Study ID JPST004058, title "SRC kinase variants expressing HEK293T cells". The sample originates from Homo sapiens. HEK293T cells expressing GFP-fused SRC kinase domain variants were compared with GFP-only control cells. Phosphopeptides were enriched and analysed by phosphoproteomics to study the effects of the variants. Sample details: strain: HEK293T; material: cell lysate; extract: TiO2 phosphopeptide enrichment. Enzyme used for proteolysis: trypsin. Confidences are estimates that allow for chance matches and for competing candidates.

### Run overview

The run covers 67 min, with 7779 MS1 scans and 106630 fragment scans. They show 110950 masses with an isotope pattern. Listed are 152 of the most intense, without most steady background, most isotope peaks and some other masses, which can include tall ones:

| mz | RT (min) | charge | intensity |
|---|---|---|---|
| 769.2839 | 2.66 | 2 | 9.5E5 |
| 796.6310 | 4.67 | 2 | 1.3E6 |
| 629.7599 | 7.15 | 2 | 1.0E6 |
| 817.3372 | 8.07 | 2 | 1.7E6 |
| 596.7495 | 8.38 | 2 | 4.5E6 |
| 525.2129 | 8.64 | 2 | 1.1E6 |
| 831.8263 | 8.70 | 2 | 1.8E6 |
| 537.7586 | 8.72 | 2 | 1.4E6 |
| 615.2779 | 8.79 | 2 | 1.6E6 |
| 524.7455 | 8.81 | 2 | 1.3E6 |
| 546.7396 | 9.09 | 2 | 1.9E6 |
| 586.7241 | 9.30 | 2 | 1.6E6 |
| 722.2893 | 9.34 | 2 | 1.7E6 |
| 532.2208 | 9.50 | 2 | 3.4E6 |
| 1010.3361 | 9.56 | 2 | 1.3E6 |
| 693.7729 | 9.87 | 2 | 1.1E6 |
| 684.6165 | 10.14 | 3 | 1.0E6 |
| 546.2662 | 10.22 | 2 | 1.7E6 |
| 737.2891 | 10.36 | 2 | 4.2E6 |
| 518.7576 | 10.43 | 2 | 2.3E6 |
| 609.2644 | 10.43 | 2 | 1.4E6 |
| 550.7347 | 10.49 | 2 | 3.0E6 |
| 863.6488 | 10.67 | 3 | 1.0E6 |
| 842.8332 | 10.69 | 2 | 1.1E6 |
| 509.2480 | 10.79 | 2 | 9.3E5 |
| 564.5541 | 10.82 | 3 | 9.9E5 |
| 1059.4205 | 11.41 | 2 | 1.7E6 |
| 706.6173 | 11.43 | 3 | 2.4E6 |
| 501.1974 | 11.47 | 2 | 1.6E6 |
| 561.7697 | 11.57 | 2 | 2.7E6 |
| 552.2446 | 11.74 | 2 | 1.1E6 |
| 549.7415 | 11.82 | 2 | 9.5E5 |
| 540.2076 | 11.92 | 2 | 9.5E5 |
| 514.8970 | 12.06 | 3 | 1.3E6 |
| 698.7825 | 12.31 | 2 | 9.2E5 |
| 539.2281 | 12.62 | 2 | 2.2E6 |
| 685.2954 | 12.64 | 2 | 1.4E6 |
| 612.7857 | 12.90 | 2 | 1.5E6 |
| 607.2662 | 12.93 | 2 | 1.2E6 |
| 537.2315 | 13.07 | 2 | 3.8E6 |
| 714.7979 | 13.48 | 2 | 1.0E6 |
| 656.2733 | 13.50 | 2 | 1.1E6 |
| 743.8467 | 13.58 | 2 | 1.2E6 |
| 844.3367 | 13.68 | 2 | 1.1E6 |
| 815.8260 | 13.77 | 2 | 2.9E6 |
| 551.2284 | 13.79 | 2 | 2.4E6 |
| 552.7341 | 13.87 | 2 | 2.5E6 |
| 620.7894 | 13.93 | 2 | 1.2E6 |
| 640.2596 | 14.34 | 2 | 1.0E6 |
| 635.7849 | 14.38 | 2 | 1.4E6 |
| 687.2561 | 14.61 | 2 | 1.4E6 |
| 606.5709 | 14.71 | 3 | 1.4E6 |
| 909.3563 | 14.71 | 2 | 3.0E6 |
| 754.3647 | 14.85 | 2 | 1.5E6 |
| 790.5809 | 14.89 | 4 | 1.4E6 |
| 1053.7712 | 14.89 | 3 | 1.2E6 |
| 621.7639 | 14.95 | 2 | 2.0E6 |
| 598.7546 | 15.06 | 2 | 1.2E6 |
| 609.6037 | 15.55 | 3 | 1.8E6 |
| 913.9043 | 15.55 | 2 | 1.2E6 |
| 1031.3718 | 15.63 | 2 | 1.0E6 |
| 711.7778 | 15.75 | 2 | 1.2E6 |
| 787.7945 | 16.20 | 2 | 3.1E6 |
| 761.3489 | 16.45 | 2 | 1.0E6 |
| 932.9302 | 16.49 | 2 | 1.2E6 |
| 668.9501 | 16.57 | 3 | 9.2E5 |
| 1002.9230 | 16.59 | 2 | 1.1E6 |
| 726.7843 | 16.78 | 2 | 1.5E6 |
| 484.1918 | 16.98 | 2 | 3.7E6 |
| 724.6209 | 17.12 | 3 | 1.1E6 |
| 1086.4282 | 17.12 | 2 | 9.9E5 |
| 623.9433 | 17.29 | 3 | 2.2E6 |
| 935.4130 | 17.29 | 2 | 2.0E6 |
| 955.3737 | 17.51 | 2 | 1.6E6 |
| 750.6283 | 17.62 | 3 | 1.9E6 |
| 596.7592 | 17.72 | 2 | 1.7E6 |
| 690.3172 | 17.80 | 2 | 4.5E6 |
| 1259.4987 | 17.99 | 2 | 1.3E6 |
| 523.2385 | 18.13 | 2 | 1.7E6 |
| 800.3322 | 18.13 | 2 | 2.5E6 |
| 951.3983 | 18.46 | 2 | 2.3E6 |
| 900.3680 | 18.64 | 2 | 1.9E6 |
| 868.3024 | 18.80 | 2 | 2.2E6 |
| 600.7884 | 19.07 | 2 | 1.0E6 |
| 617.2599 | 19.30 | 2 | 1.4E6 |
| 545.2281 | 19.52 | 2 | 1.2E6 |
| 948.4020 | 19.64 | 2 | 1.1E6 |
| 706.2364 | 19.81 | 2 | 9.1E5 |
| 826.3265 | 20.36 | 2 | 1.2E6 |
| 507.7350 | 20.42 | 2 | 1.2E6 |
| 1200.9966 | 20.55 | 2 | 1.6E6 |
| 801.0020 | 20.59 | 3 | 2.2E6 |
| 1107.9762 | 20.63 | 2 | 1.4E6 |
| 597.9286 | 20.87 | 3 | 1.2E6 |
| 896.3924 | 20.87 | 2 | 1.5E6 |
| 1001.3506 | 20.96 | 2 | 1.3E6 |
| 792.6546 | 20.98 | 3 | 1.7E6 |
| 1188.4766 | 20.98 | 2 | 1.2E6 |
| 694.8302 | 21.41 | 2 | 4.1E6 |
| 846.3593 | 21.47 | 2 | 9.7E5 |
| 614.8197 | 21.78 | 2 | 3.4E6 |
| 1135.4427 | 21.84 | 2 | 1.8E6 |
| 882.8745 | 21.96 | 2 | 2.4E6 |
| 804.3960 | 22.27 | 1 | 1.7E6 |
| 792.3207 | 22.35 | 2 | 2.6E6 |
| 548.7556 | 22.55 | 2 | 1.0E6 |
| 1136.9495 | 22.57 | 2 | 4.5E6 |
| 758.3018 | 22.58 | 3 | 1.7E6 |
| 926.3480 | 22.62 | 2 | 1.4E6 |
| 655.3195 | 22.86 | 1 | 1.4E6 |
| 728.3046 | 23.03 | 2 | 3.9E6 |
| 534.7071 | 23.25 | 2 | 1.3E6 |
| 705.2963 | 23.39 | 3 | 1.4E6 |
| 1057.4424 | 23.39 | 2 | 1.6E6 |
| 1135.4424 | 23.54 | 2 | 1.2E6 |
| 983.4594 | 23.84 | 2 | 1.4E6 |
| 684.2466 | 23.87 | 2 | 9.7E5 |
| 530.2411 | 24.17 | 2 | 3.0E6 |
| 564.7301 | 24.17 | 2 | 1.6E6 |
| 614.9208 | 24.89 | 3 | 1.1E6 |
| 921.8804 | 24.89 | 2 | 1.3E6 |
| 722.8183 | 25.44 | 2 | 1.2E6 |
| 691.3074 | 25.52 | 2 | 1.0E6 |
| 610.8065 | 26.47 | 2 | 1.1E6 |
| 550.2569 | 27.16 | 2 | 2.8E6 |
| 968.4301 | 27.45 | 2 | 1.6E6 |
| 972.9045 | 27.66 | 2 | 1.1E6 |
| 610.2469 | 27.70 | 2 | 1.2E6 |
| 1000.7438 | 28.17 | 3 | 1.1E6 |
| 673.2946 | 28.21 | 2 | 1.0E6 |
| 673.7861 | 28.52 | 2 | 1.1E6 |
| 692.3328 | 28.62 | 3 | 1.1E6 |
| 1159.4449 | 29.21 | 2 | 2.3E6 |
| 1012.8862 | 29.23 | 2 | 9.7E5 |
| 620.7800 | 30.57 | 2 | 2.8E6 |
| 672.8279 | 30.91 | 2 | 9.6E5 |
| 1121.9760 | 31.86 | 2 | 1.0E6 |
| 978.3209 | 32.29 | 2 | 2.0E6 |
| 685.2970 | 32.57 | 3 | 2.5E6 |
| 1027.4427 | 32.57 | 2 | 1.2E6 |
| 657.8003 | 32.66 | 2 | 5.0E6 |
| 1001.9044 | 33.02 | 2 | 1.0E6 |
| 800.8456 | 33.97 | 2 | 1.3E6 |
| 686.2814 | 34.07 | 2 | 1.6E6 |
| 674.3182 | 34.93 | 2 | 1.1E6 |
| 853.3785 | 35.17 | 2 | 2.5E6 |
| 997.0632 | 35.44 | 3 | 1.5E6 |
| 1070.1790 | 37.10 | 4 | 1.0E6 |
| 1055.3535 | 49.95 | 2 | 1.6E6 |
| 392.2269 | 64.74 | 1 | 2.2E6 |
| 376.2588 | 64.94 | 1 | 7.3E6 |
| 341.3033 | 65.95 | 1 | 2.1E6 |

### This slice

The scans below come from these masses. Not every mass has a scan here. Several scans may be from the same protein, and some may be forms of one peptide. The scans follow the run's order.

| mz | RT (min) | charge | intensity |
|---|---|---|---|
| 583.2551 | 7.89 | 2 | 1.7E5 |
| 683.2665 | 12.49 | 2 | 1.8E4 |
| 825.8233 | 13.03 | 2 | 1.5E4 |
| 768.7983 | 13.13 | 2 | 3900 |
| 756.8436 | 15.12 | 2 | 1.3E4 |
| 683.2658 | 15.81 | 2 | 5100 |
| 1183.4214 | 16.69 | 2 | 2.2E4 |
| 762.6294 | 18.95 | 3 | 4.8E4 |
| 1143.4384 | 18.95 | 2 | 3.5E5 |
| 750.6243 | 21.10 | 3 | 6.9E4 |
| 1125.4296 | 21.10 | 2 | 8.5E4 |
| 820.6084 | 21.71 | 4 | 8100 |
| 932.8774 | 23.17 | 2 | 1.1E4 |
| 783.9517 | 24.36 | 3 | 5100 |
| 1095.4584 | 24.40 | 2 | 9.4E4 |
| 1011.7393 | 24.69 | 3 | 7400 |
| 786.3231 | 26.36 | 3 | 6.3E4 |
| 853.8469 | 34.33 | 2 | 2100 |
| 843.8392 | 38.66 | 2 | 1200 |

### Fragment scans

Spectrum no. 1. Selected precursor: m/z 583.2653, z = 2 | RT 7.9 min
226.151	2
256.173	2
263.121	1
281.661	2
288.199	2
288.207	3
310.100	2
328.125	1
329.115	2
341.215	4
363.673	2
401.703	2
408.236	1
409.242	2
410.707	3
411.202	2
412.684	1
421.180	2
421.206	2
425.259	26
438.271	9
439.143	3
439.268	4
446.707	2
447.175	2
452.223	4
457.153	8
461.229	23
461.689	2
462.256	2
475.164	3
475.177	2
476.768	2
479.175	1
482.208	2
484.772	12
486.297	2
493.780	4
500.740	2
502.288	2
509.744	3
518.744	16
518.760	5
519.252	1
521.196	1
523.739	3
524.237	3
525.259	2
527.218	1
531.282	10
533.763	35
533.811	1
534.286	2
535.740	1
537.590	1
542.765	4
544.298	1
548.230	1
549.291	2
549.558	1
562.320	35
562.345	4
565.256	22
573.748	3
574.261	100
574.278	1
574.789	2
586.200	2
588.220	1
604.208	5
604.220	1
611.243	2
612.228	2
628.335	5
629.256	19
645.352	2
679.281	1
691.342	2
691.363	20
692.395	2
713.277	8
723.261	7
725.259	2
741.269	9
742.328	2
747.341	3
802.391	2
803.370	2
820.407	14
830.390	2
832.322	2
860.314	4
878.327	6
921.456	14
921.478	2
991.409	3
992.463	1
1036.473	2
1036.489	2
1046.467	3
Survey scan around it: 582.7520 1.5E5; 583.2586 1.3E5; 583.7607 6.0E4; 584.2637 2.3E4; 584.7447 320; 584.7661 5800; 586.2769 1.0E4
Labelled peaks: 281.661 -> y_4^2, 288.207 -> y_2, 401.703 -> y_6-H2O^2, 408.236 -> y_3-NH3, 410.707 -> y_6^2, 425.259 -> y_3, 447.175 -> a_4, 452.223 -> y_7-H2O^2, 457.153 -> b_4-H2O, 461.229 -> y_7^2, 475.164 -> b_4, 509.744 -> y_8-H2O^2, 518.744 -> y_8^2, 562.320 -> y_4, 574.261 -> p-H2O^2, 586.200 -> b_5-H2O, 604.208 -> b_5, 691.363 -> y_5, 713.277 -> a_6, 723.261 -> b_6-H2O, 741.269 -> b_6, 802.391 -> y_6-H2O, 803.370 -> y_6-NH3, 820.407 -> y_6, 860.314 -> b_7-H2O, 878.327 -> b_7, 921.456 -> y_7, 991.409 -> b_8, 1036.473 -> y_8
Peptide call: EDTEEHHLR (very high)
Protein: Heterogeneous nuclear ribonucleoproteins A2/B1 (HNRNPA2B1, P22626) (or a close relative)

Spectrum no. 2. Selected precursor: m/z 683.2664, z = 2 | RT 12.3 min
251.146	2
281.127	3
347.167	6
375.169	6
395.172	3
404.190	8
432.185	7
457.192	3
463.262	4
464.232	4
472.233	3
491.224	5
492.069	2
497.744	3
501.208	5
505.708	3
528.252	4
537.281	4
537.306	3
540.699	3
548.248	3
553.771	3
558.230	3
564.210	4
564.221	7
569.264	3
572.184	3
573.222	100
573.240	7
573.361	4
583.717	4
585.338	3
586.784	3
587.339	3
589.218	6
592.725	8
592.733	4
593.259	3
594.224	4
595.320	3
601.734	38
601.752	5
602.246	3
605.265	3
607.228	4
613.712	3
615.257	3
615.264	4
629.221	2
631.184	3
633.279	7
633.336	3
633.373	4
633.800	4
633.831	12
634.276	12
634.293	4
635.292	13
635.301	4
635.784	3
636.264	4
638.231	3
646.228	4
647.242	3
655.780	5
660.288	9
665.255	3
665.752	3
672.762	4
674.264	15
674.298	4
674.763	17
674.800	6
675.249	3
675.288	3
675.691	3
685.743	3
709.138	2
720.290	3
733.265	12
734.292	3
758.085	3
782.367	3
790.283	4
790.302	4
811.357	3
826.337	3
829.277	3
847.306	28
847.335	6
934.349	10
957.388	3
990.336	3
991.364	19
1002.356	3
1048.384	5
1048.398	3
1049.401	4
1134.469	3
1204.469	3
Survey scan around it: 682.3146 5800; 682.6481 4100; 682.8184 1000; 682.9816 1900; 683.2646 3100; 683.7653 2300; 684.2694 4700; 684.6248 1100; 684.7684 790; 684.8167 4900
Labelled peaks: 375.169 -> b_4, 404.190 -> a_5, 432.185 -> b_5, 501.208 -> b_6-H2O, 558.230 -> b_7-H2O, 564.221 -> y_13-H2O^2, 572.184 -> y_5-NH3, 573.222 -> y_13^2, 589.218 -> y_5, 592.725 -> y_14-H2O^2, 601.734 -> y_14^2, 615.257 -> b_8-H2O, 634.276 -> p-H3PO4^2, 646.228 -> y_6, 674.264 -> p-H2O^2, 674.763 -> p-NH3^2, 720.290 -> b_9, 733.265 -> y_7, 790.283 -> y_8, 847.306 -> y_9, 934.349 -> y_10, 991.364 -> y_11, 1048.384 -> y_12
Peptide call: YGPGGSGGSGGY(+79.97)GGR (very high)
Protein: Heterogeneous nuclear ribonucleoproteins A2/B1 (HNRNPA2B1, P22626)

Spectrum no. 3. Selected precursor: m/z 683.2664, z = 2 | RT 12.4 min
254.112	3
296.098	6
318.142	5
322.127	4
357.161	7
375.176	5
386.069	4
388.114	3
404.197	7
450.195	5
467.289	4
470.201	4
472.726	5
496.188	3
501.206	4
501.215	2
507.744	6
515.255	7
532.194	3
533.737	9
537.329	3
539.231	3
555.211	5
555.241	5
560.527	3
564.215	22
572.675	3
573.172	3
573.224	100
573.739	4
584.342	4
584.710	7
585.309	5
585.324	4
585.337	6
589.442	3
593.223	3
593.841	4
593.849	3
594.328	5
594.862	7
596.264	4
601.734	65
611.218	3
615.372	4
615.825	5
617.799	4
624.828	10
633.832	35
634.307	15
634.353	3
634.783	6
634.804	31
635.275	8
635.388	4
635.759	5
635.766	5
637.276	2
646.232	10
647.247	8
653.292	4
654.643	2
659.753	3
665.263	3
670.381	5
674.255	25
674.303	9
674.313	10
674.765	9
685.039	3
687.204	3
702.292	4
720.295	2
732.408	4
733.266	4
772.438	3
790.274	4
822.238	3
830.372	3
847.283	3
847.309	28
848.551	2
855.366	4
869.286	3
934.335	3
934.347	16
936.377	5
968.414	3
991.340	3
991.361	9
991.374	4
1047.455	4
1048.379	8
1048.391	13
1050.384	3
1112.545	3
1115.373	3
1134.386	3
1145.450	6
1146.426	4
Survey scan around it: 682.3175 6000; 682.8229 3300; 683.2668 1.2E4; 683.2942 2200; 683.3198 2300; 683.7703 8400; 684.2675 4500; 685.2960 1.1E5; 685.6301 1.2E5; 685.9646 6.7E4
Same precursor as scan 2 and at about the same time. The peaks in common include that scan's y_7, y_8, y_9, y_10, y_11, y_12, y_13^2 and y_14^2.
Labelled peaks: 318.142 -> b_3, 357.161 -> b_4-H2O, 496.188 -> y_11^2, 501.206 -> b_6-H2O, 532.194 -> y_4, 564.215 -> y_13-H2O^2, 573.224 -> y_13^2, 593.223 -> y_14-NH3^2, 601.734 -> y_14^2, 646.232 -> y_6, 674.255 -> p-H2O^2, 674.765 -> p-NH3^2, 702.292 -> b_9-H2O, 720.295 -> b_9, 733.266 -> y_7, 790.274 -> y_8, 847.309 -> y_9, 934.347 -> y_10, 991.361 -> y_11, 1048.379 -> y_12, 1134.386 -> b_13, 1145.450 -> y_13
Peptide call: YGPGGSGGSGGY(+79.97)GGR (very high)
Protein: Heterogeneous nuclear ribonucleoproteins A2/B1 (HNRNPA2B1, P22626)

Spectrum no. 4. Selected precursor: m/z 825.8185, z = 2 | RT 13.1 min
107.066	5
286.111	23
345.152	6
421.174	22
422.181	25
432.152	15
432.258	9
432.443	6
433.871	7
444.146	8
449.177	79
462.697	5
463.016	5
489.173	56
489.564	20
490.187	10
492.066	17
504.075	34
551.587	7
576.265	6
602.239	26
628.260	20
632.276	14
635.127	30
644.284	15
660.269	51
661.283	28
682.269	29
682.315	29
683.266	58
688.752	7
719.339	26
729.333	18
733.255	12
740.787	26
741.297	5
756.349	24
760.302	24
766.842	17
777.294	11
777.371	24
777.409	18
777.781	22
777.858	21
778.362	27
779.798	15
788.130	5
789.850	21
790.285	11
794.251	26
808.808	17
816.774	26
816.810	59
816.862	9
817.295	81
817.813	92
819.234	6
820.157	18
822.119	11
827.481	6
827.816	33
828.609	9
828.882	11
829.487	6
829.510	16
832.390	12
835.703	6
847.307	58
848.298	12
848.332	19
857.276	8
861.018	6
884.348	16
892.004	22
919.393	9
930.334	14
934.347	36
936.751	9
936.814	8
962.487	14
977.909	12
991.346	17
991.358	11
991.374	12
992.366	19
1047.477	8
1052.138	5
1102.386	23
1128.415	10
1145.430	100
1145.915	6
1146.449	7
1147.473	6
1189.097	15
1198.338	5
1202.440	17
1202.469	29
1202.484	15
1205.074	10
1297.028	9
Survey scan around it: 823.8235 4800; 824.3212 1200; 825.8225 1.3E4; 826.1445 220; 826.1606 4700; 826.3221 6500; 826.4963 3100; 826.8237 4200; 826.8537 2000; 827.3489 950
Compared with scan 2, this peptide measures about 285.10 Da heavier. Shared peaks include scan 2's y_7, y_8, y_9, y_10 and y_11. Moved by the same mass: scan 2's b_4 to 660.269 (b_8 here).
Labelled peaks: 286.111 -> b_4, 432.152 -> b_5-NH3, 449.177 -> b_5, 489.173 -> b_6-NH3, 632.276 -> a_8, 660.269 -> b_8, 683.266 -> y_15^2, 733.255 -> y_7, 790.285 -> y_8, 816.810 -> p-H2O^2, 817.295 -> p-NH3^2, 847.307 -> y_9, 934.347 -> y_10, 991.358 -> y_11, 1128.415 -> y_13-NH3, 1145.430 -> y_13, 1202.469 -> y_14
Peptide call: GGGNYGPGGSGGSGGY(+79.97)GGR (moderate)
Protein: Heterogeneous nuclear ribonucleoproteins A2/B1 (HNRNPA2B1, P22626), if the peptide is right

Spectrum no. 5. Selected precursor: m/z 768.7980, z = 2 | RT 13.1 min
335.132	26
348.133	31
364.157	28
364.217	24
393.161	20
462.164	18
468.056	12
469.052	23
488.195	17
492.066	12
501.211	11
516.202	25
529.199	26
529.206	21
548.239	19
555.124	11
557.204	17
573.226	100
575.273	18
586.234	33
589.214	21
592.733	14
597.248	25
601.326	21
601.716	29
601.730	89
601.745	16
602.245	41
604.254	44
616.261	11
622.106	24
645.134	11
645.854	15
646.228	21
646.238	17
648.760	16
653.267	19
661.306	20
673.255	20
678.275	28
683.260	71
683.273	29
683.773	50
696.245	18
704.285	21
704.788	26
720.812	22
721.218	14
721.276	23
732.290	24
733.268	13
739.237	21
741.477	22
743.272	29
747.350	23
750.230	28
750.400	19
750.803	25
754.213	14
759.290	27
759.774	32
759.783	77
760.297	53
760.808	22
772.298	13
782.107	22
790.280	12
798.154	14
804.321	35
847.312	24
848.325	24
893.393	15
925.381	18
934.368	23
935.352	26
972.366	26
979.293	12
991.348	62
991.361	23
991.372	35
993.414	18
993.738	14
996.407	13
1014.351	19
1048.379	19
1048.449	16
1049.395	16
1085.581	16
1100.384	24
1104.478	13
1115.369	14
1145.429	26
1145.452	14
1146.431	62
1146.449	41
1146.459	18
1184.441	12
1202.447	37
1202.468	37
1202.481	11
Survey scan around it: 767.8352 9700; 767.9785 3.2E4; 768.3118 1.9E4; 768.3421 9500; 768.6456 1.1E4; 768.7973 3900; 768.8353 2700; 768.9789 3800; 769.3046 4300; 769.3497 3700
Against scan 2, the neutral mass is about 171.06 Da heavier. Shared peaks include scan 2's y_6, y_7, y_8, y_9, y_11, y_12, y_13^2 and y_14^2.
Labelled peaks: 335.132 -> b_3, 529.206 -> b_6-NH3, 573.226 -> y_13^2, 586.234 -> b_7-NH3, 589.214 -> y_5, 592.733 -> y_14-H2O^2, 601.730 -> y_14^2, 646.238 -> y_6, 673.255 -> b_8-NH3, 683.260 -> y_15^2, 733.268 -> y_7, 759.783 -> p-H2O^2, 760.297 -> p-NH3^2, 790.280 -> y_8, 804.321 -> b_10, 847.312 -> y_9, 991.361 -> y_11, 1048.379 -> y_12, 1145.429 -> y_13, 1184.441 -> y_14-H2O, 1202.468 -> y_14
Peptide call: GNYGPGGSGGSGGY(+79.97)GGR (very high)
Protein: Heterogeneous nuclear ribonucleoproteins A2/B1 (HNRNPA2B1, P22626)

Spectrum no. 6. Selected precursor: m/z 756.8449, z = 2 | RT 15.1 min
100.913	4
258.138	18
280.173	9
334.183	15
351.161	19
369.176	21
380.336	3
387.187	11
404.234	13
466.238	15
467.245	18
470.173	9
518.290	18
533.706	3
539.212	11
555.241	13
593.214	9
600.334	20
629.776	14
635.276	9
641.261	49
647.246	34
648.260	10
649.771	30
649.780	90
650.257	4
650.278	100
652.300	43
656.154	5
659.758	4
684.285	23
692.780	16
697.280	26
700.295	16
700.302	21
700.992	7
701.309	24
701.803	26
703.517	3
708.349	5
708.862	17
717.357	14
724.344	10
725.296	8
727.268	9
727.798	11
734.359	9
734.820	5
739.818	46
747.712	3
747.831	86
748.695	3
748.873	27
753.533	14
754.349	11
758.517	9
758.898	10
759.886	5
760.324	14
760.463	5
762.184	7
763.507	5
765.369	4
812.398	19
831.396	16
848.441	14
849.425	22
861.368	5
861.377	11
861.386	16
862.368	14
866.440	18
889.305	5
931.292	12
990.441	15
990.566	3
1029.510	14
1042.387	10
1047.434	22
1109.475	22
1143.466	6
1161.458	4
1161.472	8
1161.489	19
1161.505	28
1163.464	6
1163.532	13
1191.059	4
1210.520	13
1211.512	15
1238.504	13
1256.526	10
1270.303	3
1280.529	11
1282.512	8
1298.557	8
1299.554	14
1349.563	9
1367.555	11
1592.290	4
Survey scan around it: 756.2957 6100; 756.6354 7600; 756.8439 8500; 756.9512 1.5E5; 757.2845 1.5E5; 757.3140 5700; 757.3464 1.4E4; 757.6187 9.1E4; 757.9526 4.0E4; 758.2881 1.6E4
Labelled peaks: 334.183 -> b_3-H2O, 387.187 -> y_3-NH3, 466.238 -> b_4, 555.241 -> b_9^2, 635.276 -> b_6-NH3, 641.261 -> y_10-NH3^2, 647.246 -> y_4, 649.771 -> y_10^2, 652.300 -> b_6, 700.295 -> y_11^2, 747.831 -> p-H2O^2, 760.324 -> y_5, 848.441 -> b_8-H2O, 849.425 -> b_8-NH3, 861.377 -> y_6, 866.440 -> b_8, 1047.434 -> y_8, 1109.475 -> b_9, 1143.466 -> y_9-H2O, 1161.489 -> y_9, 1210.520 -> a_10, 1211.512 -> a_10 M+1, 1238.504 -> b_10, 1280.529 -> y_10-H2O, 1298.557 -> y_10, 1349.563 -> b_11-NH3
Peptide call: ITHNGETLY(+79.97)EQK (very high)
Protein: Zinc finger protein 121 (ZNF121, P58317)

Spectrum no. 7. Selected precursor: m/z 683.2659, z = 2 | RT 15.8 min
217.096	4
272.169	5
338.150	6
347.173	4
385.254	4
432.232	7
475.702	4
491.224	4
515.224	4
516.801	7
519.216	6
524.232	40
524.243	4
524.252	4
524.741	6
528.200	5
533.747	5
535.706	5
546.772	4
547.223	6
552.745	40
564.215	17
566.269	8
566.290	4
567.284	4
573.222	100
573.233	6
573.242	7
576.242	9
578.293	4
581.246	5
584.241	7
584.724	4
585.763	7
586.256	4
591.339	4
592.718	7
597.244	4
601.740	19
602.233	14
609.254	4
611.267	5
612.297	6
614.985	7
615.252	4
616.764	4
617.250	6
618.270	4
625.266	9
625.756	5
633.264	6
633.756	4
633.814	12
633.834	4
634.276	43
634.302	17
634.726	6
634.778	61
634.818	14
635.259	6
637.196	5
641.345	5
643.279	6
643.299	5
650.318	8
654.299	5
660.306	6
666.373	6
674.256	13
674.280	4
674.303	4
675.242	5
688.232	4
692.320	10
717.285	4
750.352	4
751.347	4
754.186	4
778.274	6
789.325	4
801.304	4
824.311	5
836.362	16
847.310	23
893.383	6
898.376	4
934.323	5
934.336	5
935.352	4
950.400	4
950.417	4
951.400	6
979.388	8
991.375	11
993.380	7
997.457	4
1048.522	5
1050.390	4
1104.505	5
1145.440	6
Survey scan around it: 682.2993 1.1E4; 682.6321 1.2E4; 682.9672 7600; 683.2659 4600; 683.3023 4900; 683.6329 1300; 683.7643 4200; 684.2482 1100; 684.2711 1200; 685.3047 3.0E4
Same precursor as scan 2, but 3 min later. A modification may sit on another residue here, which would move the fragments between the two sites. Shared peaks include scan 2's y_9, y_10, y_11, y_13^2 and y_14^2.
Labelled peaks: 475.702 -> y_12-H3PO4^2, 491.224 -> a_6, 519.216 -> b_6, 524.232 -> y_13-H3PO4^2, 552.745 -> y_14-H3PO4^2, 564.215 -> y_13-H2O^2, 566.269 -> y_6, 573.222 -> y_13^2, 576.242 -> b_7, 601.740 -> y_14^2, 615.252 -> b_8-H2O, 633.264 -> b_8, 634.276 -> p-H3PO4^2, 634.778 -> p-H3PO4^2 M+1, 674.256 -> p-H2O^2, 692.320 -> y_8-H3PO4, 836.362 -> y_10-H3PO4, 847.310 -> y_9, 893.383 -> y_11-H3PO4, 934.336 -> y_10, 950.400 -> y_12-H3PO4, 979.388 -> b_12-H3PO4, 991.375 -> y_11, 1145.440 -> y_13
Peptide call: YGPGGSGGS(+79.97)GGYGGR (very high)
Protein: Heterogeneous nuclear ribonucleoproteins A2/B1 (HNRNPA2B1, P22626)

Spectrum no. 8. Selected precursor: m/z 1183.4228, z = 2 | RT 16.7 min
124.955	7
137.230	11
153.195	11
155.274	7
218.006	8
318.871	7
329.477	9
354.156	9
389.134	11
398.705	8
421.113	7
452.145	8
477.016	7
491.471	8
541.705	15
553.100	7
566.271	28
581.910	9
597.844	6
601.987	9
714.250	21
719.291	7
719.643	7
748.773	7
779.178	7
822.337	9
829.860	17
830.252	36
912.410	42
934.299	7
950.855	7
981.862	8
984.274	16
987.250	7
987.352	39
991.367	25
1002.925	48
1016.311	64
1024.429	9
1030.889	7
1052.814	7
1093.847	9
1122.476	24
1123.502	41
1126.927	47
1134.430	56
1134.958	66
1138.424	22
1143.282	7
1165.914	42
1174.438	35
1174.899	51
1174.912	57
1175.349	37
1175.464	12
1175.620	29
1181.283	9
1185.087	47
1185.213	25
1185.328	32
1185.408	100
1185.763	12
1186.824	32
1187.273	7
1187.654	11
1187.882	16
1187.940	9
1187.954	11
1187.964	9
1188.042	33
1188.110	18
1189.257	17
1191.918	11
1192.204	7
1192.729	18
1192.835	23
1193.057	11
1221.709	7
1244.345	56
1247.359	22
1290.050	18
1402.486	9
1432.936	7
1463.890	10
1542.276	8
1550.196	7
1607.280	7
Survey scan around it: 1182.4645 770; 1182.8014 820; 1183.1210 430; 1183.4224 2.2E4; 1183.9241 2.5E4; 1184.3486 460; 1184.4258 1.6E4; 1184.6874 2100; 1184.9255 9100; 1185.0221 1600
Labelled peaks: 566.271 -> y_6, 830.252 -> b_8, 984.274 -> b_10-NH3, 987.352 -> y_21-NH3^2, 1122.476 -> y_14, 1134.430 -> p-H3PO4^2, 1174.912 -> p-NH3^2, 1244.345 -> b_11
Peptide call: NM(+15.99)GGPY(+79.97)GGGNY(+79.97)GPGGSGGSGGYGGR (low)
Protein: Heterogeneous nuclear ribonucleoproteins A2/B1 (HNRNPA2B1, P22626), if the peptide is right

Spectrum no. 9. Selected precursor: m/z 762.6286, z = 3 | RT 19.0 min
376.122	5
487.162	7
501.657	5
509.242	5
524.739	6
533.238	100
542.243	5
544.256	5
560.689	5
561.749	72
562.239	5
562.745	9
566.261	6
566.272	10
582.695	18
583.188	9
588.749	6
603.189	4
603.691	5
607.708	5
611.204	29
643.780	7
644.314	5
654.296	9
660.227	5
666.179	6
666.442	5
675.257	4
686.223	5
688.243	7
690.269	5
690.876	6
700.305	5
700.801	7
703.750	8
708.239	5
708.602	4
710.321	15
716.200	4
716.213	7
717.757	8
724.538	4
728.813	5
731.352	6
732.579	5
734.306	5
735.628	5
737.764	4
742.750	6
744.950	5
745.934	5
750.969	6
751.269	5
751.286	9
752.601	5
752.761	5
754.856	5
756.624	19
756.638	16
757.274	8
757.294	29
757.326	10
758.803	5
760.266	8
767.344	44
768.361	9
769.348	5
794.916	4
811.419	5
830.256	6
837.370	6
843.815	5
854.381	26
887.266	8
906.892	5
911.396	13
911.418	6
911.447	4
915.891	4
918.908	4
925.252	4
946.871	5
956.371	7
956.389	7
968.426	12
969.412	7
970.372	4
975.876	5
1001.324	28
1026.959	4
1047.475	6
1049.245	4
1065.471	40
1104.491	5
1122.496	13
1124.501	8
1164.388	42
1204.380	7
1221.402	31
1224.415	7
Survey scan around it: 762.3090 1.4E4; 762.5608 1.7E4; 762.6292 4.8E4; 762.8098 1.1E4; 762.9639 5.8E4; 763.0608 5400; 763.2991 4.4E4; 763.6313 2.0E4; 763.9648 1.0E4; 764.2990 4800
Labelled peaks: 509.242 -> y_5, 533.238 -> y_13^2, 561.749 -> y_14^2, 566.272 -> y_6, 700.305 -> y_16^2, 700.801 -> y_16^2 M+1, 710.321 -> y_8, 716.213 -> b_6, 728.813 -> y_17^2, 756.624 -> p-H2O^3, 757.326 -> y_18^2, 767.344 -> y_9, 830.256 -> b_8, 854.381 -> y_10, 887.266 -> b_9, 911.396 -> y_11, 946.871 -> y_21-H2O^2, 968.426 -> y_12, 975.876 -> y_22-NH3^2, 1001.324 -> b_10, 1047.475 -> y_13-H2O, 1065.471 -> y_13, 1104.491 -> y_14-H2O, 1122.496 -> y_14, 1164.388 -> b_11, 1204.380 -> b_12-NH3, 1221.402 -> b_12
Peptide call: NM(+15.99)GGPY(+79.97)GGGNYGPGGSGGSGGYGGR (very high)
Protein: Heterogeneous nuclear ribonucleoproteins A2/B1 (HNRNPA2B1, P22626)

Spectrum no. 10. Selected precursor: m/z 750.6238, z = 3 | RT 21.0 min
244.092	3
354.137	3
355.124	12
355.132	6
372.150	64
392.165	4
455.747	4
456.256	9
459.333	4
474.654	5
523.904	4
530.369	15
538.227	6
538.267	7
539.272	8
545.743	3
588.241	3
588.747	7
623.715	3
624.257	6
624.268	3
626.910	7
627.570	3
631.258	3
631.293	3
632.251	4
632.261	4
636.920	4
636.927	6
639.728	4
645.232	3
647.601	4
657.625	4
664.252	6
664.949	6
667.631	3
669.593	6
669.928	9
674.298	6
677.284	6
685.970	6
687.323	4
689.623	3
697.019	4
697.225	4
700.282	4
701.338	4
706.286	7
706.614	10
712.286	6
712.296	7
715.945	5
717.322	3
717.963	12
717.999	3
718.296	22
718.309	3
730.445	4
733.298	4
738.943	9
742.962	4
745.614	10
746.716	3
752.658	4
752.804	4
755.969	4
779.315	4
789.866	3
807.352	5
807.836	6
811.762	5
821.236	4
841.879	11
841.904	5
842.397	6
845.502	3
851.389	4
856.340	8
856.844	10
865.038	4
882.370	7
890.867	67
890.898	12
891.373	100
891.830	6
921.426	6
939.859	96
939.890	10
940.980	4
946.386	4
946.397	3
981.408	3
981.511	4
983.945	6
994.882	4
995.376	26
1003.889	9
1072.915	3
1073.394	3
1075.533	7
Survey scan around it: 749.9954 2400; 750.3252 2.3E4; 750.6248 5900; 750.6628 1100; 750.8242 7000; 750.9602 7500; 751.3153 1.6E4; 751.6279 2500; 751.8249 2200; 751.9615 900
Labelled peaks: 244.092 -> b_2, 354.137 -> b_3-H2O, 355.124 -> b_3-NH3, 372.150 -> b_3, 459.333 -> y_4, 530.369 -> y_5, 538.227 -> b_5-H3PO4, 538.267 -> y_10^2, 626.910 -> y_17^3, 631.293 -> y_12^2, 669.593 -> y_18^3, 669.928 -> y_18^3 M+1, 717.963 -> p-H3PO4^3, 718.296 -> p-H3PO4^3 M+1, 730.445 -> y_7, 779.315 -> y_14^2, 807.836 -> y_15^2, 890.867 -> y_17-H3PO4^2, 891.373 -> y_17-H3PO4^2 M+1, 939.859 -> y_17^2, 994.882 -> y_18-H2O^2, 995.376 -> y_18-NH3^2, 1003.889 -> y_18^2, 1075.533 -> y_10
Peptide call: DQQPS(+79.97)GS(+79.97)EGEDDDAEAALKK (high)
Protein: THUMP domain-containing protein 1 (THUMPD1, Q9NXG2)

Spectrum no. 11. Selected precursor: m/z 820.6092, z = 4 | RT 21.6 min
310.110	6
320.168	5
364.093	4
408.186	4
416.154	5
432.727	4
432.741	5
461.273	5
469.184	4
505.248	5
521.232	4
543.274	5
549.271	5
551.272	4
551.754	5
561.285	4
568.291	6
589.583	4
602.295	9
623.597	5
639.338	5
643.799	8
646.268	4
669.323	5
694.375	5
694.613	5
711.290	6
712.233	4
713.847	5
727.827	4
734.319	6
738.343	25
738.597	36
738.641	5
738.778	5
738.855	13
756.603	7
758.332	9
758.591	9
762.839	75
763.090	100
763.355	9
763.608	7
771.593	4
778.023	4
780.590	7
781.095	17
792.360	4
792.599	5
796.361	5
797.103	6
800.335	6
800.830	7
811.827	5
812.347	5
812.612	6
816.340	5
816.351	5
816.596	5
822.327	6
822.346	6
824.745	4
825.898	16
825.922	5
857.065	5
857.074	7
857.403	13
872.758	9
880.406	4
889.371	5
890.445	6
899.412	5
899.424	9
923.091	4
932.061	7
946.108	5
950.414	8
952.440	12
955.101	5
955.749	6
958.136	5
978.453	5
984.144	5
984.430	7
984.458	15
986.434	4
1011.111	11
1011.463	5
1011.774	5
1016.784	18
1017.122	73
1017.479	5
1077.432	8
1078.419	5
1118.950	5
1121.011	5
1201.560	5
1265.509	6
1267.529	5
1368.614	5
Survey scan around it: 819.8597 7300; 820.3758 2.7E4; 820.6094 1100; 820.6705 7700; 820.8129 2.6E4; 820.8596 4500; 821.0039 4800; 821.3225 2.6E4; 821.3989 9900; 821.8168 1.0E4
Labelled peaks: 320.168 -> y_5^2, 416.154 -> b_4, 432.727 -> y_7^2, 469.184 -> b_5-H2O, 551.272 -> y_4-NH3, 568.291 -> y_4, 639.338 -> y_5, 669.323 -> y_13-NH3^2, 762.839 -> y_31^4, 763.090 -> y_31^4 M+1, 816.351 -> p-NH3^4, 816.596 -> p-NH3^4 M+1, 825.898 -> y_17^2, 857.065 -> y_26^3, 857.403 -> y_26^3 M+1, 984.430 -> y_30^3, 1016.784 -> y_31^3, 1121.011 -> y_22-H2O^2, 1368.614 -> y_27^2
Peptide call: C(+57.02)APSAGS(+79.97)PAAAVGRES(+79.97)PGAAATSSSGPQAQQHR (moderate); or C(+57.02)APS(+79.97)AGS(+79.97)PAAAVGRESPGAAATSSSGPQAQQHR (very low); or C(+57.02)APS(+79.97)AGSPAAAVGRES(+79.97)PGAAATSSSGPQAQQHR (very low)
These differ only in where the modification sits.
Protein: 7SK snRNA methylphosphate capping enzyme (MEPCE, Q7L2J0)

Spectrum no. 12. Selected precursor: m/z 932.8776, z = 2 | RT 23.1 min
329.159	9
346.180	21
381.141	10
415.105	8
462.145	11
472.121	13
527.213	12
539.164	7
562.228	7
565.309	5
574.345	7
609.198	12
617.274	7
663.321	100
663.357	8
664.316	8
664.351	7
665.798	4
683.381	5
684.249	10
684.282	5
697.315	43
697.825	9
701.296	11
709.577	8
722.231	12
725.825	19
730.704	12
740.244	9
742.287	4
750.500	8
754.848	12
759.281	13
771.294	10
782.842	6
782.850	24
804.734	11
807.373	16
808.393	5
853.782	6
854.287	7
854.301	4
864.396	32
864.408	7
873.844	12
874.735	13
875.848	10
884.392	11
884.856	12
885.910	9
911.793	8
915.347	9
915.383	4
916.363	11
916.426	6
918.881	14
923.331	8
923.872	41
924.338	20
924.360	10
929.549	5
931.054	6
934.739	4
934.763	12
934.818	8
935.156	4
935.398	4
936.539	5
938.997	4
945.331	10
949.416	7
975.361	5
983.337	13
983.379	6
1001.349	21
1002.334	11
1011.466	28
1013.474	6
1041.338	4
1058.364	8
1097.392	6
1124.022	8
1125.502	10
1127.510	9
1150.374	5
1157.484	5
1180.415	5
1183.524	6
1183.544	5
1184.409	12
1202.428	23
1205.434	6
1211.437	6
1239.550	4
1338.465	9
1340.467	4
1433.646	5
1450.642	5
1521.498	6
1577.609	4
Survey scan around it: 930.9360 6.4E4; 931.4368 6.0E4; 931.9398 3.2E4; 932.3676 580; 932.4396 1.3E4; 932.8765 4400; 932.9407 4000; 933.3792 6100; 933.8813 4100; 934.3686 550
Labelled peaks: 329.159 -> y_4-NH3, 346.180 -> y_4, 415.105 -> b_4, 472.121 -> b_5, 663.321 -> y_7, 697.315 -> y_16^2, 722.231 -> b_9-H2O, 725.825 -> y_17^2, 740.244 -> b_9, 782.850 -> y_19^2, 807.373 -> y_9, 854.287 -> b_10, 864.396 -> y_10, 923.872 -> p-H2O^2, 924.360 -> p-NH3^2, 983.337 -> b_11-H2O, 1001.349 -> b_11, 1011.466 -> y_11, 1041.338 -> b_12-NH3, 1058.364 -> b_12, 1097.392 -> b_13-H2O, 1125.502 -> y_12, 1184.409 -> b_14-H2O, 1202.428 -> b_14, 1239.550 -> y_14, 1450.642 -> y_17
Peptide call: GY(+79.97)GGGPGGGNFGGSPGYGGGR (very high)
Protein: Heterogeneous nuclear ribonucleoproteins A2/B1 (HNRNPA2B1, P22626)

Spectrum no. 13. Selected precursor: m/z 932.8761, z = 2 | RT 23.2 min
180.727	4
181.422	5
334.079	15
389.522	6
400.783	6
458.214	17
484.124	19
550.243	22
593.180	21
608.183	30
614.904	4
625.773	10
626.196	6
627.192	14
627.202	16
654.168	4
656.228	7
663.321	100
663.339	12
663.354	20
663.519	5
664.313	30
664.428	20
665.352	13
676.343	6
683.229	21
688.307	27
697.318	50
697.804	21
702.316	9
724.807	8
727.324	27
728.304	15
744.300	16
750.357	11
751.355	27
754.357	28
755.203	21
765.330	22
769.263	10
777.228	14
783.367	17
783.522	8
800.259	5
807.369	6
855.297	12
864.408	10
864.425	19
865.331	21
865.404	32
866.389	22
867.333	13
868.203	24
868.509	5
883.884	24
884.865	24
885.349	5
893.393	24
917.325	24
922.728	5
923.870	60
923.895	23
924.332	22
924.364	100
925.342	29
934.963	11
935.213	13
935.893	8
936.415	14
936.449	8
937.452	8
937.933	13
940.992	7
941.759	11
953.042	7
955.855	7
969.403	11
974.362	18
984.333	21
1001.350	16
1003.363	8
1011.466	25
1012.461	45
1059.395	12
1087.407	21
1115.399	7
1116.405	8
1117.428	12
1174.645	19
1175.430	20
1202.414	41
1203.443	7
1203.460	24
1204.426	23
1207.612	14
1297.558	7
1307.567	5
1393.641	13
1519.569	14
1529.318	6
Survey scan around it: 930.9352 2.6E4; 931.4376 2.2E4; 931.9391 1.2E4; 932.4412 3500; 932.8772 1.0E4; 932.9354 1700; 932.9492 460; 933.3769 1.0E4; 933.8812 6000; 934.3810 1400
The same precursor as scan 12 and at about the same time. Shared peaks include that scan's b_11, b_14, y_7, y_9, y_10, y_11 and y_16^2.
Labelled peaks: 608.183 -> b_7-H2O, 626.196 -> b_7, 663.321 -> y_7, 683.229 -> b_8, 688.307 -> y_16-H2O^2, 697.318 -> y_16^2, 750.357 -> y_8, 807.369 -> y_9, 864.408 -> y_10, 883.884 -> p-H3PO4^2, 923.870 -> p-H2O^2, 924.364 -> p-NH3^2, 984.333 -> b_11-NH3, 1001.350 -> b_11, 1011.466 -> y_11, 1087.407 -> a_13, 1115.399 -> b_13, 1116.405 -> b_13 M+1, 1202.414 -> b_14, 1393.641 -> y_16, 1519.569 -> b_17
Peptide call: GY(+79.97)GGGPGGGNFGGSPGYGGGR (high)
Protein: Heterogeneous nuclear ribonucleoproteins A2/B1 (HNRNPA2B1, P22626)

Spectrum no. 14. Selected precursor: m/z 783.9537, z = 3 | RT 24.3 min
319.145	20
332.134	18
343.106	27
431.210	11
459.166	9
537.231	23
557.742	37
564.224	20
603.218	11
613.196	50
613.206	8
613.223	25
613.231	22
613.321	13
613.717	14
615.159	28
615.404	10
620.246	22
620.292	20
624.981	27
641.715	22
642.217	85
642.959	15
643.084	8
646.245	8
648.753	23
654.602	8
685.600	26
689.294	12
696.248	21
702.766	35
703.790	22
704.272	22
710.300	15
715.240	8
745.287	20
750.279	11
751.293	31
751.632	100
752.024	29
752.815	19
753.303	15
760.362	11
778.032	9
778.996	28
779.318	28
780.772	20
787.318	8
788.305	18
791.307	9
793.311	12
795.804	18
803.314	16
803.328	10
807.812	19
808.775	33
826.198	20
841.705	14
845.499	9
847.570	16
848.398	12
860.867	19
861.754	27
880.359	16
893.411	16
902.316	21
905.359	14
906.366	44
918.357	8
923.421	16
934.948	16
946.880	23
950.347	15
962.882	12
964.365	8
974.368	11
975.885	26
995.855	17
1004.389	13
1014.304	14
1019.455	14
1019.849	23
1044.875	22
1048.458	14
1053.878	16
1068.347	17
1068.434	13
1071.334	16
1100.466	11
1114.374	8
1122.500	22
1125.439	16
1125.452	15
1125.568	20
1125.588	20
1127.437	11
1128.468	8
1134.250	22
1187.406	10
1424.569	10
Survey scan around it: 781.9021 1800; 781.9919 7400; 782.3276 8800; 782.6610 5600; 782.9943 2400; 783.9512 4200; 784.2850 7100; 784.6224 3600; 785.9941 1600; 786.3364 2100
Labelled peaks: 343.106 -> b_4-NH3, 564.224 -> y_13-H3PO4^2, 603.218 -> b_6-NH3, 613.206 -> y_13^2, 620.246 -> b_6, 641.715 -> y_14^2, 646.245 -> y_6, 751.293 -> p-H3PO4^3, 788.305 -> y_18-H3PO4^2, 791.307 -> b_9, 808.775 -> y_17^2, 905.359 -> b_10, 946.880 -> y_21-H3PO4^2, 995.855 -> y_21^2, 1014.304 -> y_10, 1068.434 -> b_11, 1071.334 -> y_11, 1125.439 -> b_12, 1127.437 -> y_13-H3PO4
Peptide call: NMGGPYGGGNYGPGGSGGS(+79.97)GGY(+79.97)GGR (moderate); or NMGGPYGGGNYGPGGS(+79.97)GGSGGY(+79.97)GGR (very low); or NMGGPYGGGNYGPGGS(+79.97)GGS(+79.97)GGYGGR (very low)
These differ only in where the modification sits.
Protein: Heterogeneous nuclear ribonucleoproteins A2/B1 (HNRNPA2B1, P22626)

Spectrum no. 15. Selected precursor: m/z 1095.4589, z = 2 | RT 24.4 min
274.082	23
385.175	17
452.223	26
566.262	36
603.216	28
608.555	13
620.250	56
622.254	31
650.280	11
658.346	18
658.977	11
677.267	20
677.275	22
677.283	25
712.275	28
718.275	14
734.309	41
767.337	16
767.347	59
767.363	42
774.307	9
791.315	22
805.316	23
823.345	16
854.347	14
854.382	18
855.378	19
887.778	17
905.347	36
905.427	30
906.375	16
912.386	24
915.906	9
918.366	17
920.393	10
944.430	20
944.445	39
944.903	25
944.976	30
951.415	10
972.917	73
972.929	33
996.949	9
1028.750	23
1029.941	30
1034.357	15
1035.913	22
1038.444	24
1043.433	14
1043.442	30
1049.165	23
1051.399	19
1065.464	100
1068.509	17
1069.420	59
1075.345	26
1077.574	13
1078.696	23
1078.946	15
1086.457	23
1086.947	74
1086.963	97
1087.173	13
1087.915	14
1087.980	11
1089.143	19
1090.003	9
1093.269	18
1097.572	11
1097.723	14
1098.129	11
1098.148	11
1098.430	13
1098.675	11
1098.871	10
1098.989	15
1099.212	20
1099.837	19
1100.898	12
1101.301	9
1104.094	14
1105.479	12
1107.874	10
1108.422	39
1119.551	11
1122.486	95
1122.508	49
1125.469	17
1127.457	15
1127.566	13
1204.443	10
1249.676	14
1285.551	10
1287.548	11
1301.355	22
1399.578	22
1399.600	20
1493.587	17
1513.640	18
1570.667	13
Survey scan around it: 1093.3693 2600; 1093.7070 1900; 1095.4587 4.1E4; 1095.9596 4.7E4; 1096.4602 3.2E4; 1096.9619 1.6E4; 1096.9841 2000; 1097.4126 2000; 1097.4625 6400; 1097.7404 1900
Against scan 9, this peptide measures about 95.96 Da lighter. Recurring here: that scan's y_6, y_9, y_10, y_13 and y_14. Moved by the same mass: scan 9's b_6 to 620.250, b_9 to 791.315, b_10 to 905.347.
Labelled peaks: 452.223 -> y_4, 566.262 -> y_6, 603.216 -> b_6-NH3, 620.250 -> b_6, 677.267 -> b_7, 767.347 -> y_9, 791.315 -> b_9, 854.382 -> y_10, 855.378 -> y_10 M+1, 905.347 -> b_10, 915.906 -> y_21^2, 972.917 -> y_23^2, 1029.941 -> y_24-NH3^2, 1038.444 -> y_24^2, 1051.399 -> b_11-NH3, 1065.464 -> y_13, 1086.457 -> p-H2O^2, 1086.947 -> p-NH3^2, 1105.479 -> y_14-NH3, 1108.422 -> b_12-NH3, 1122.486 -> y_14, 1285.551 -> y_15, 1399.600 -> y_16, 1513.640 -> y_18, 1570.667 -> y_19
Peptide call: NMGGPYGGGNYGPGGSGGSGGYGGR (very high)
Protein: Heterogeneous nuclear ribonucleoproteins A2/B1 (HNRNPA2B1, P22626)

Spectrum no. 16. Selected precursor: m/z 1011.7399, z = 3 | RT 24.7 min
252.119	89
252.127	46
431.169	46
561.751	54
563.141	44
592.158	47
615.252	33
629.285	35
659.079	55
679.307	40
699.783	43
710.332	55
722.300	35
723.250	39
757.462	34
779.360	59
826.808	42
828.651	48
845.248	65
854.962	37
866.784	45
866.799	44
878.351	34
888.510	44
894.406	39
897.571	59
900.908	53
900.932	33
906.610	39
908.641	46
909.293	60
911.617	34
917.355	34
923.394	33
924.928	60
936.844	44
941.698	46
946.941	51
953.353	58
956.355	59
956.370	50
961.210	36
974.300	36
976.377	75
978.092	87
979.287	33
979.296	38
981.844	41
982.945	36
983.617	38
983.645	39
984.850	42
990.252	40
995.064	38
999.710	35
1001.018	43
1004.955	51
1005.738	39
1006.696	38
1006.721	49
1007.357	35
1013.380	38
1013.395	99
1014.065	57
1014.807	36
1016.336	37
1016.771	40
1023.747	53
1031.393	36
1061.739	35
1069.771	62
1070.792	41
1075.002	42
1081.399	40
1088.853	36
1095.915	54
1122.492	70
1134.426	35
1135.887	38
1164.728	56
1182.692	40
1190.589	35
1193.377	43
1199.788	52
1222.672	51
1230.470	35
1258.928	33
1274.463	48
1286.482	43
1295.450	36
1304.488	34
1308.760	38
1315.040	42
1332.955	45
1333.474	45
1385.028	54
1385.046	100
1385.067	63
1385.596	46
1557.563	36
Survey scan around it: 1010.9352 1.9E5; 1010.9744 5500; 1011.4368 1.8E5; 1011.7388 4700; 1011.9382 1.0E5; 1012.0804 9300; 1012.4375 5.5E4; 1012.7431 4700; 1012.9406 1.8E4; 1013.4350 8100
Labelled peaks: 561.751 -> b_12^2, 710.332 -> y_8, 956.355 -> b_19^2, 956.370 -> y_21^2, 976.377 -> y_22-NH3^2, 1005.738 -> p-H2O^3, 1013.395 -> y_23^2, 1081.399 -> b_23-H2O^2, 1122.492 -> b_12
Peptide call: SGNFGGSRNMGGPY(+79.97)GGGN(+0.98)YGPGGSGGSGGYGGR (very low); or SGN(+0.98)FGGSRNMGGPY(+79.97)GGGNYGPGGSGGSGGYGGR (very low); or S(+79.97)GNFGGSRNMGGPYGGGNYGPGGSGGSGGYGGR via the M+1 peak (very low); or SGNFGGSRN(+0.98)MGGPY(+79.97)GGGNYGPGGSGGSGGYGGR (very low)
Protein: Heterogeneous nuclear ribonucleoproteins A2/B1 (HNRNPA2B1, P22626), if the peptide is right

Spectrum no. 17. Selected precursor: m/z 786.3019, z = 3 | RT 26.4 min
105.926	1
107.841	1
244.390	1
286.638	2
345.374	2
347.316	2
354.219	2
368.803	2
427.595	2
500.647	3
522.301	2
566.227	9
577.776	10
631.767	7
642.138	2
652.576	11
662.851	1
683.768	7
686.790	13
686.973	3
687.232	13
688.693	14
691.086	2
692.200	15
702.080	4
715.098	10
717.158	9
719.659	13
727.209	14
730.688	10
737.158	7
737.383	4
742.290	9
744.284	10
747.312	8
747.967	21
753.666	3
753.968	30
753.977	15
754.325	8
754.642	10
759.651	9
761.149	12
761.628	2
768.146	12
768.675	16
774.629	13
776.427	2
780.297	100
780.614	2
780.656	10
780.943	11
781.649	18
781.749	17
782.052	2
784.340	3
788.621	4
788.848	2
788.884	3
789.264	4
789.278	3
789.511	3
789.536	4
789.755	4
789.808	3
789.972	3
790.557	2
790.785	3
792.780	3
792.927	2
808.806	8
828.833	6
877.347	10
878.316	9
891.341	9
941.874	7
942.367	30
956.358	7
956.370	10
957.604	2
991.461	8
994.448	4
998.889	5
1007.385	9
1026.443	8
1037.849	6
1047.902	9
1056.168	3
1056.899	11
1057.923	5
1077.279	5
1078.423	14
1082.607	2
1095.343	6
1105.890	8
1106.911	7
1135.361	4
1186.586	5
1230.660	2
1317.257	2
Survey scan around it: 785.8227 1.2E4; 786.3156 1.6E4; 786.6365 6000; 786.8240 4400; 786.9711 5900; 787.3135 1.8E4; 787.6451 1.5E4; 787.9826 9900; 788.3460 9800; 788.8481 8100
Against scan 1, this peptide measures about 1191.37 Da heavier. Shared peaks include scan 1's b_7. Shifted by that mass, divided by the ion's charge: scan 1's y_4^2 to 877.347 (y_12^2 here), y_7^2 to 1056.899 (y_15^2 here).
Labelled peaks: 631.767 -> b_10^2, 687.232 -> y_5-H2O, 744.284 -> b_11-H2O^2, 780.297 -> p-H2O^3, 780.614 -> p-NH3^3, 808.806 -> y_11^2, 877.347 -> y_12^2, 878.316 -> b_7, 891.341 -> b_13^2, 941.874 -> y_13^2, 1047.902 -> y_15-H2O^2, 1056.899 -> y_15^2, 1095.343 -> y_7, 1105.890 -> b_16^2
Peptide call: EDTEEHHLRDY(+79.97)FEEY(+79.97)GK (very high)
Protein: Heterogeneous nuclear ribonucleoproteins A2/B1 (HNRNPA2B1, P22626)

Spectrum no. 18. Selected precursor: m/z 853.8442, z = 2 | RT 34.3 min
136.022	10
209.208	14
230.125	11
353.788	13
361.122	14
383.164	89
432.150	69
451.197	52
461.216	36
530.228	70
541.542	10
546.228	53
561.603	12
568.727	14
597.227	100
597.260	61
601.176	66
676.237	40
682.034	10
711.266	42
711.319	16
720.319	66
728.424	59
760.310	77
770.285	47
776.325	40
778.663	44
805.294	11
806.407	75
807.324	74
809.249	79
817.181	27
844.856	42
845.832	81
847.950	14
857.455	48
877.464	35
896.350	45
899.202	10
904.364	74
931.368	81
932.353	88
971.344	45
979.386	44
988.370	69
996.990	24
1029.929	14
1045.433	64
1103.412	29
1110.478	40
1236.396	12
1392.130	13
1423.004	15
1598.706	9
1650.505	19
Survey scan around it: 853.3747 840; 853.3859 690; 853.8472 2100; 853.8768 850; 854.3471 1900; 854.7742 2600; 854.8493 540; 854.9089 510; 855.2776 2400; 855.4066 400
Labelled peaks: 383.164 -> internal PGGGN, 451.197 -> y_5, 597.227 -> b_6, 711.266 -> b_7, 776.325 -> y_10, 931.368 -> b_9, 971.344 -> b_10-NH3, 979.386 -> y_12-NH3, 988.370 -> b_10
Peptide call: GFGDGYNGYGGGPGGGNFG (moderate)
Protein: Heterogeneous nuclear ribonucleoproteins A2/B1 (HNRNPA2B1, P22626), if the peptide is right

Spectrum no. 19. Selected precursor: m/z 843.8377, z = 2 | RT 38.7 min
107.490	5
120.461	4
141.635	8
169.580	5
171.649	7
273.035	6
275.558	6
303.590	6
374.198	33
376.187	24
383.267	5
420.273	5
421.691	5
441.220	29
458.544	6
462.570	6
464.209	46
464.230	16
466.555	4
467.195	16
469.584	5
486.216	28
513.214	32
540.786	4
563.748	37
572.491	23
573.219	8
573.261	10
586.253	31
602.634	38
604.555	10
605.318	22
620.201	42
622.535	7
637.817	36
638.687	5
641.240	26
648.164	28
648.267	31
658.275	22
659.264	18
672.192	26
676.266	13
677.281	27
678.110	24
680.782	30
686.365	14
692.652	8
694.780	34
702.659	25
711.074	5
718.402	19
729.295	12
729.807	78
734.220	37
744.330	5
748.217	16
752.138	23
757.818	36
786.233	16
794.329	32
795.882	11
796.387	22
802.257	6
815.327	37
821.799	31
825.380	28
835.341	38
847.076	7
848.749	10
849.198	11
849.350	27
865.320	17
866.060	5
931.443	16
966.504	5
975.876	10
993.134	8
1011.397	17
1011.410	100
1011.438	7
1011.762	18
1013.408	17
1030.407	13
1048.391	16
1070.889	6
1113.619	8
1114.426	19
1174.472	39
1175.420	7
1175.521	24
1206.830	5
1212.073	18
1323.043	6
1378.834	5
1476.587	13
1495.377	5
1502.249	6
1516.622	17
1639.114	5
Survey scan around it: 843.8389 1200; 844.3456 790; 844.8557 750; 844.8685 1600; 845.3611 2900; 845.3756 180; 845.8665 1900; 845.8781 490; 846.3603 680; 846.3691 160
Labelled peaks: 513.214 -> b_5, 605.318 -> y_5, 676.266 -> b_6, 680.782 -> y_9^2, 729.295 -> y_10^2, 757.818 -> y_11^2, 815.327 -> y_12^2, 835.341 -> p-NH3^2, 1011.410 -> y_7, 1174.472 -> y_8
Peptide call: GDGPWYYY(+79.97)ETIDK (low); or GDGPWYY(+79.97)YETIDK (very low)
These differ only in where the modification sits.
Protein: NADH dehydrogenase [ubiquinone] 1 beta subcomplex subunit 5, mitochondrial (NDUFB5, O43674)

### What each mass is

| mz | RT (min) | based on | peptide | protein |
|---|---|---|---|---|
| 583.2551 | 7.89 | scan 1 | EDTEEHHLR | HNRNPA2B1 (or a close relative) |
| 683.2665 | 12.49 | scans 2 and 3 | YGPGGSGGSGGY(+79.97)GGR | HNRNPA2B1 |
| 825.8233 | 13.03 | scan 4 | GGGNYGPGGSGGSGGY(+79.97)GGR (uncertain) | HNRNPA2B1, if the peptide is right |
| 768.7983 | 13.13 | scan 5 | GNYGPGGSGGSGGY(+79.97)GGR | HNRNPA2B1 |
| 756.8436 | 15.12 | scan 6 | ITHNGETLY(+79.97)EQK | ZNF121 |
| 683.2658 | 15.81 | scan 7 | YGPGGSGGS(+79.97)GGYGGR | HNRNPA2B1 |
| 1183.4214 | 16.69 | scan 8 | NM(+15.99)GGPY(+79.97)GGGNY(+79.97)GPGGSGGSGGYGGR (uncertain) | HNRNPA2B1, if the peptide is right |
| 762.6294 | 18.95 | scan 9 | NM(+15.99)GGPY(+79.97)GGGNYGPGGSGGSGGYGGR | HNRNPA2B1 |
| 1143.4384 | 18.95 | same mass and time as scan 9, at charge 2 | NM(+15.99)GGPY(+79.97)GGGNYGPGGSGGSGGYGGR | HNRNPA2B1 |
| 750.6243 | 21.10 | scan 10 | DQQPS(+79.97)GS(+79.97)EGEDDDAEAALKK | THUMPD1 |
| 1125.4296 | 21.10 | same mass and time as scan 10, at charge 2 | DQQPS(+79.97)GS(+79.97)EGEDDDAEAALKK | THUMPD1 |
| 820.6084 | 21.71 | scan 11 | C(+57.02)APSAGS(+79.97)PAAAVGRES(+79.97)PGAAATSSSGPQAQQHR (site uncertain) | MEPCE |
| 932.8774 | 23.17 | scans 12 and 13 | GY(+79.97)GGGPGGGNFGGSPGYGGGR | HNRNPA2B1 |
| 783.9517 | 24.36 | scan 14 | NMGGPYGGGNYGPGGSGGS(+79.97)GGY(+79.97)GGR (site uncertain) | HNRNPA2B1 |
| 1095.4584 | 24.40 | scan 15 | NMGGPYGGGNYGPGGSGGSGGYGGR | HNRNPA2B1 |
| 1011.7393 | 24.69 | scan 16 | SGNFGGSRNMGGPY(+79.97)GGGN(+0.98)YGPGGSGGSGGYGGR (only a guess) | HNRNPA2B1, if the peptide is right |
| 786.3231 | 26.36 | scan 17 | EDTEEHHLRDY(+79.97)FEEY(+79.97)GK | HNRNPA2B1 |
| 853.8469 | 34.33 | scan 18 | GFGDGYNGYGGGPGGGNFG (uncertain) | HNRNPA2B1, if the peptide is right |
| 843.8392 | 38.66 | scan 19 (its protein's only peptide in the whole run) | GDGPWYYY(+79.97)ETIDK (site uncertain) | NDUFB5 (rests on one peptide) |

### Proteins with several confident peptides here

- Scans 1, 2, 3, 5, 7, 9, 12, 13, 14, 15 and 17: 6 peptides of Heterogeneous nuclear ribonucleoproteins A2/B1 (HNRNPA2B1, P22626). These scans cover residues 121-137, 246-266 and 326-350 of its 353 residues. 1 of the peptides could also come from a close relative. Scans 4, 8, 16 and 18 may belong here too.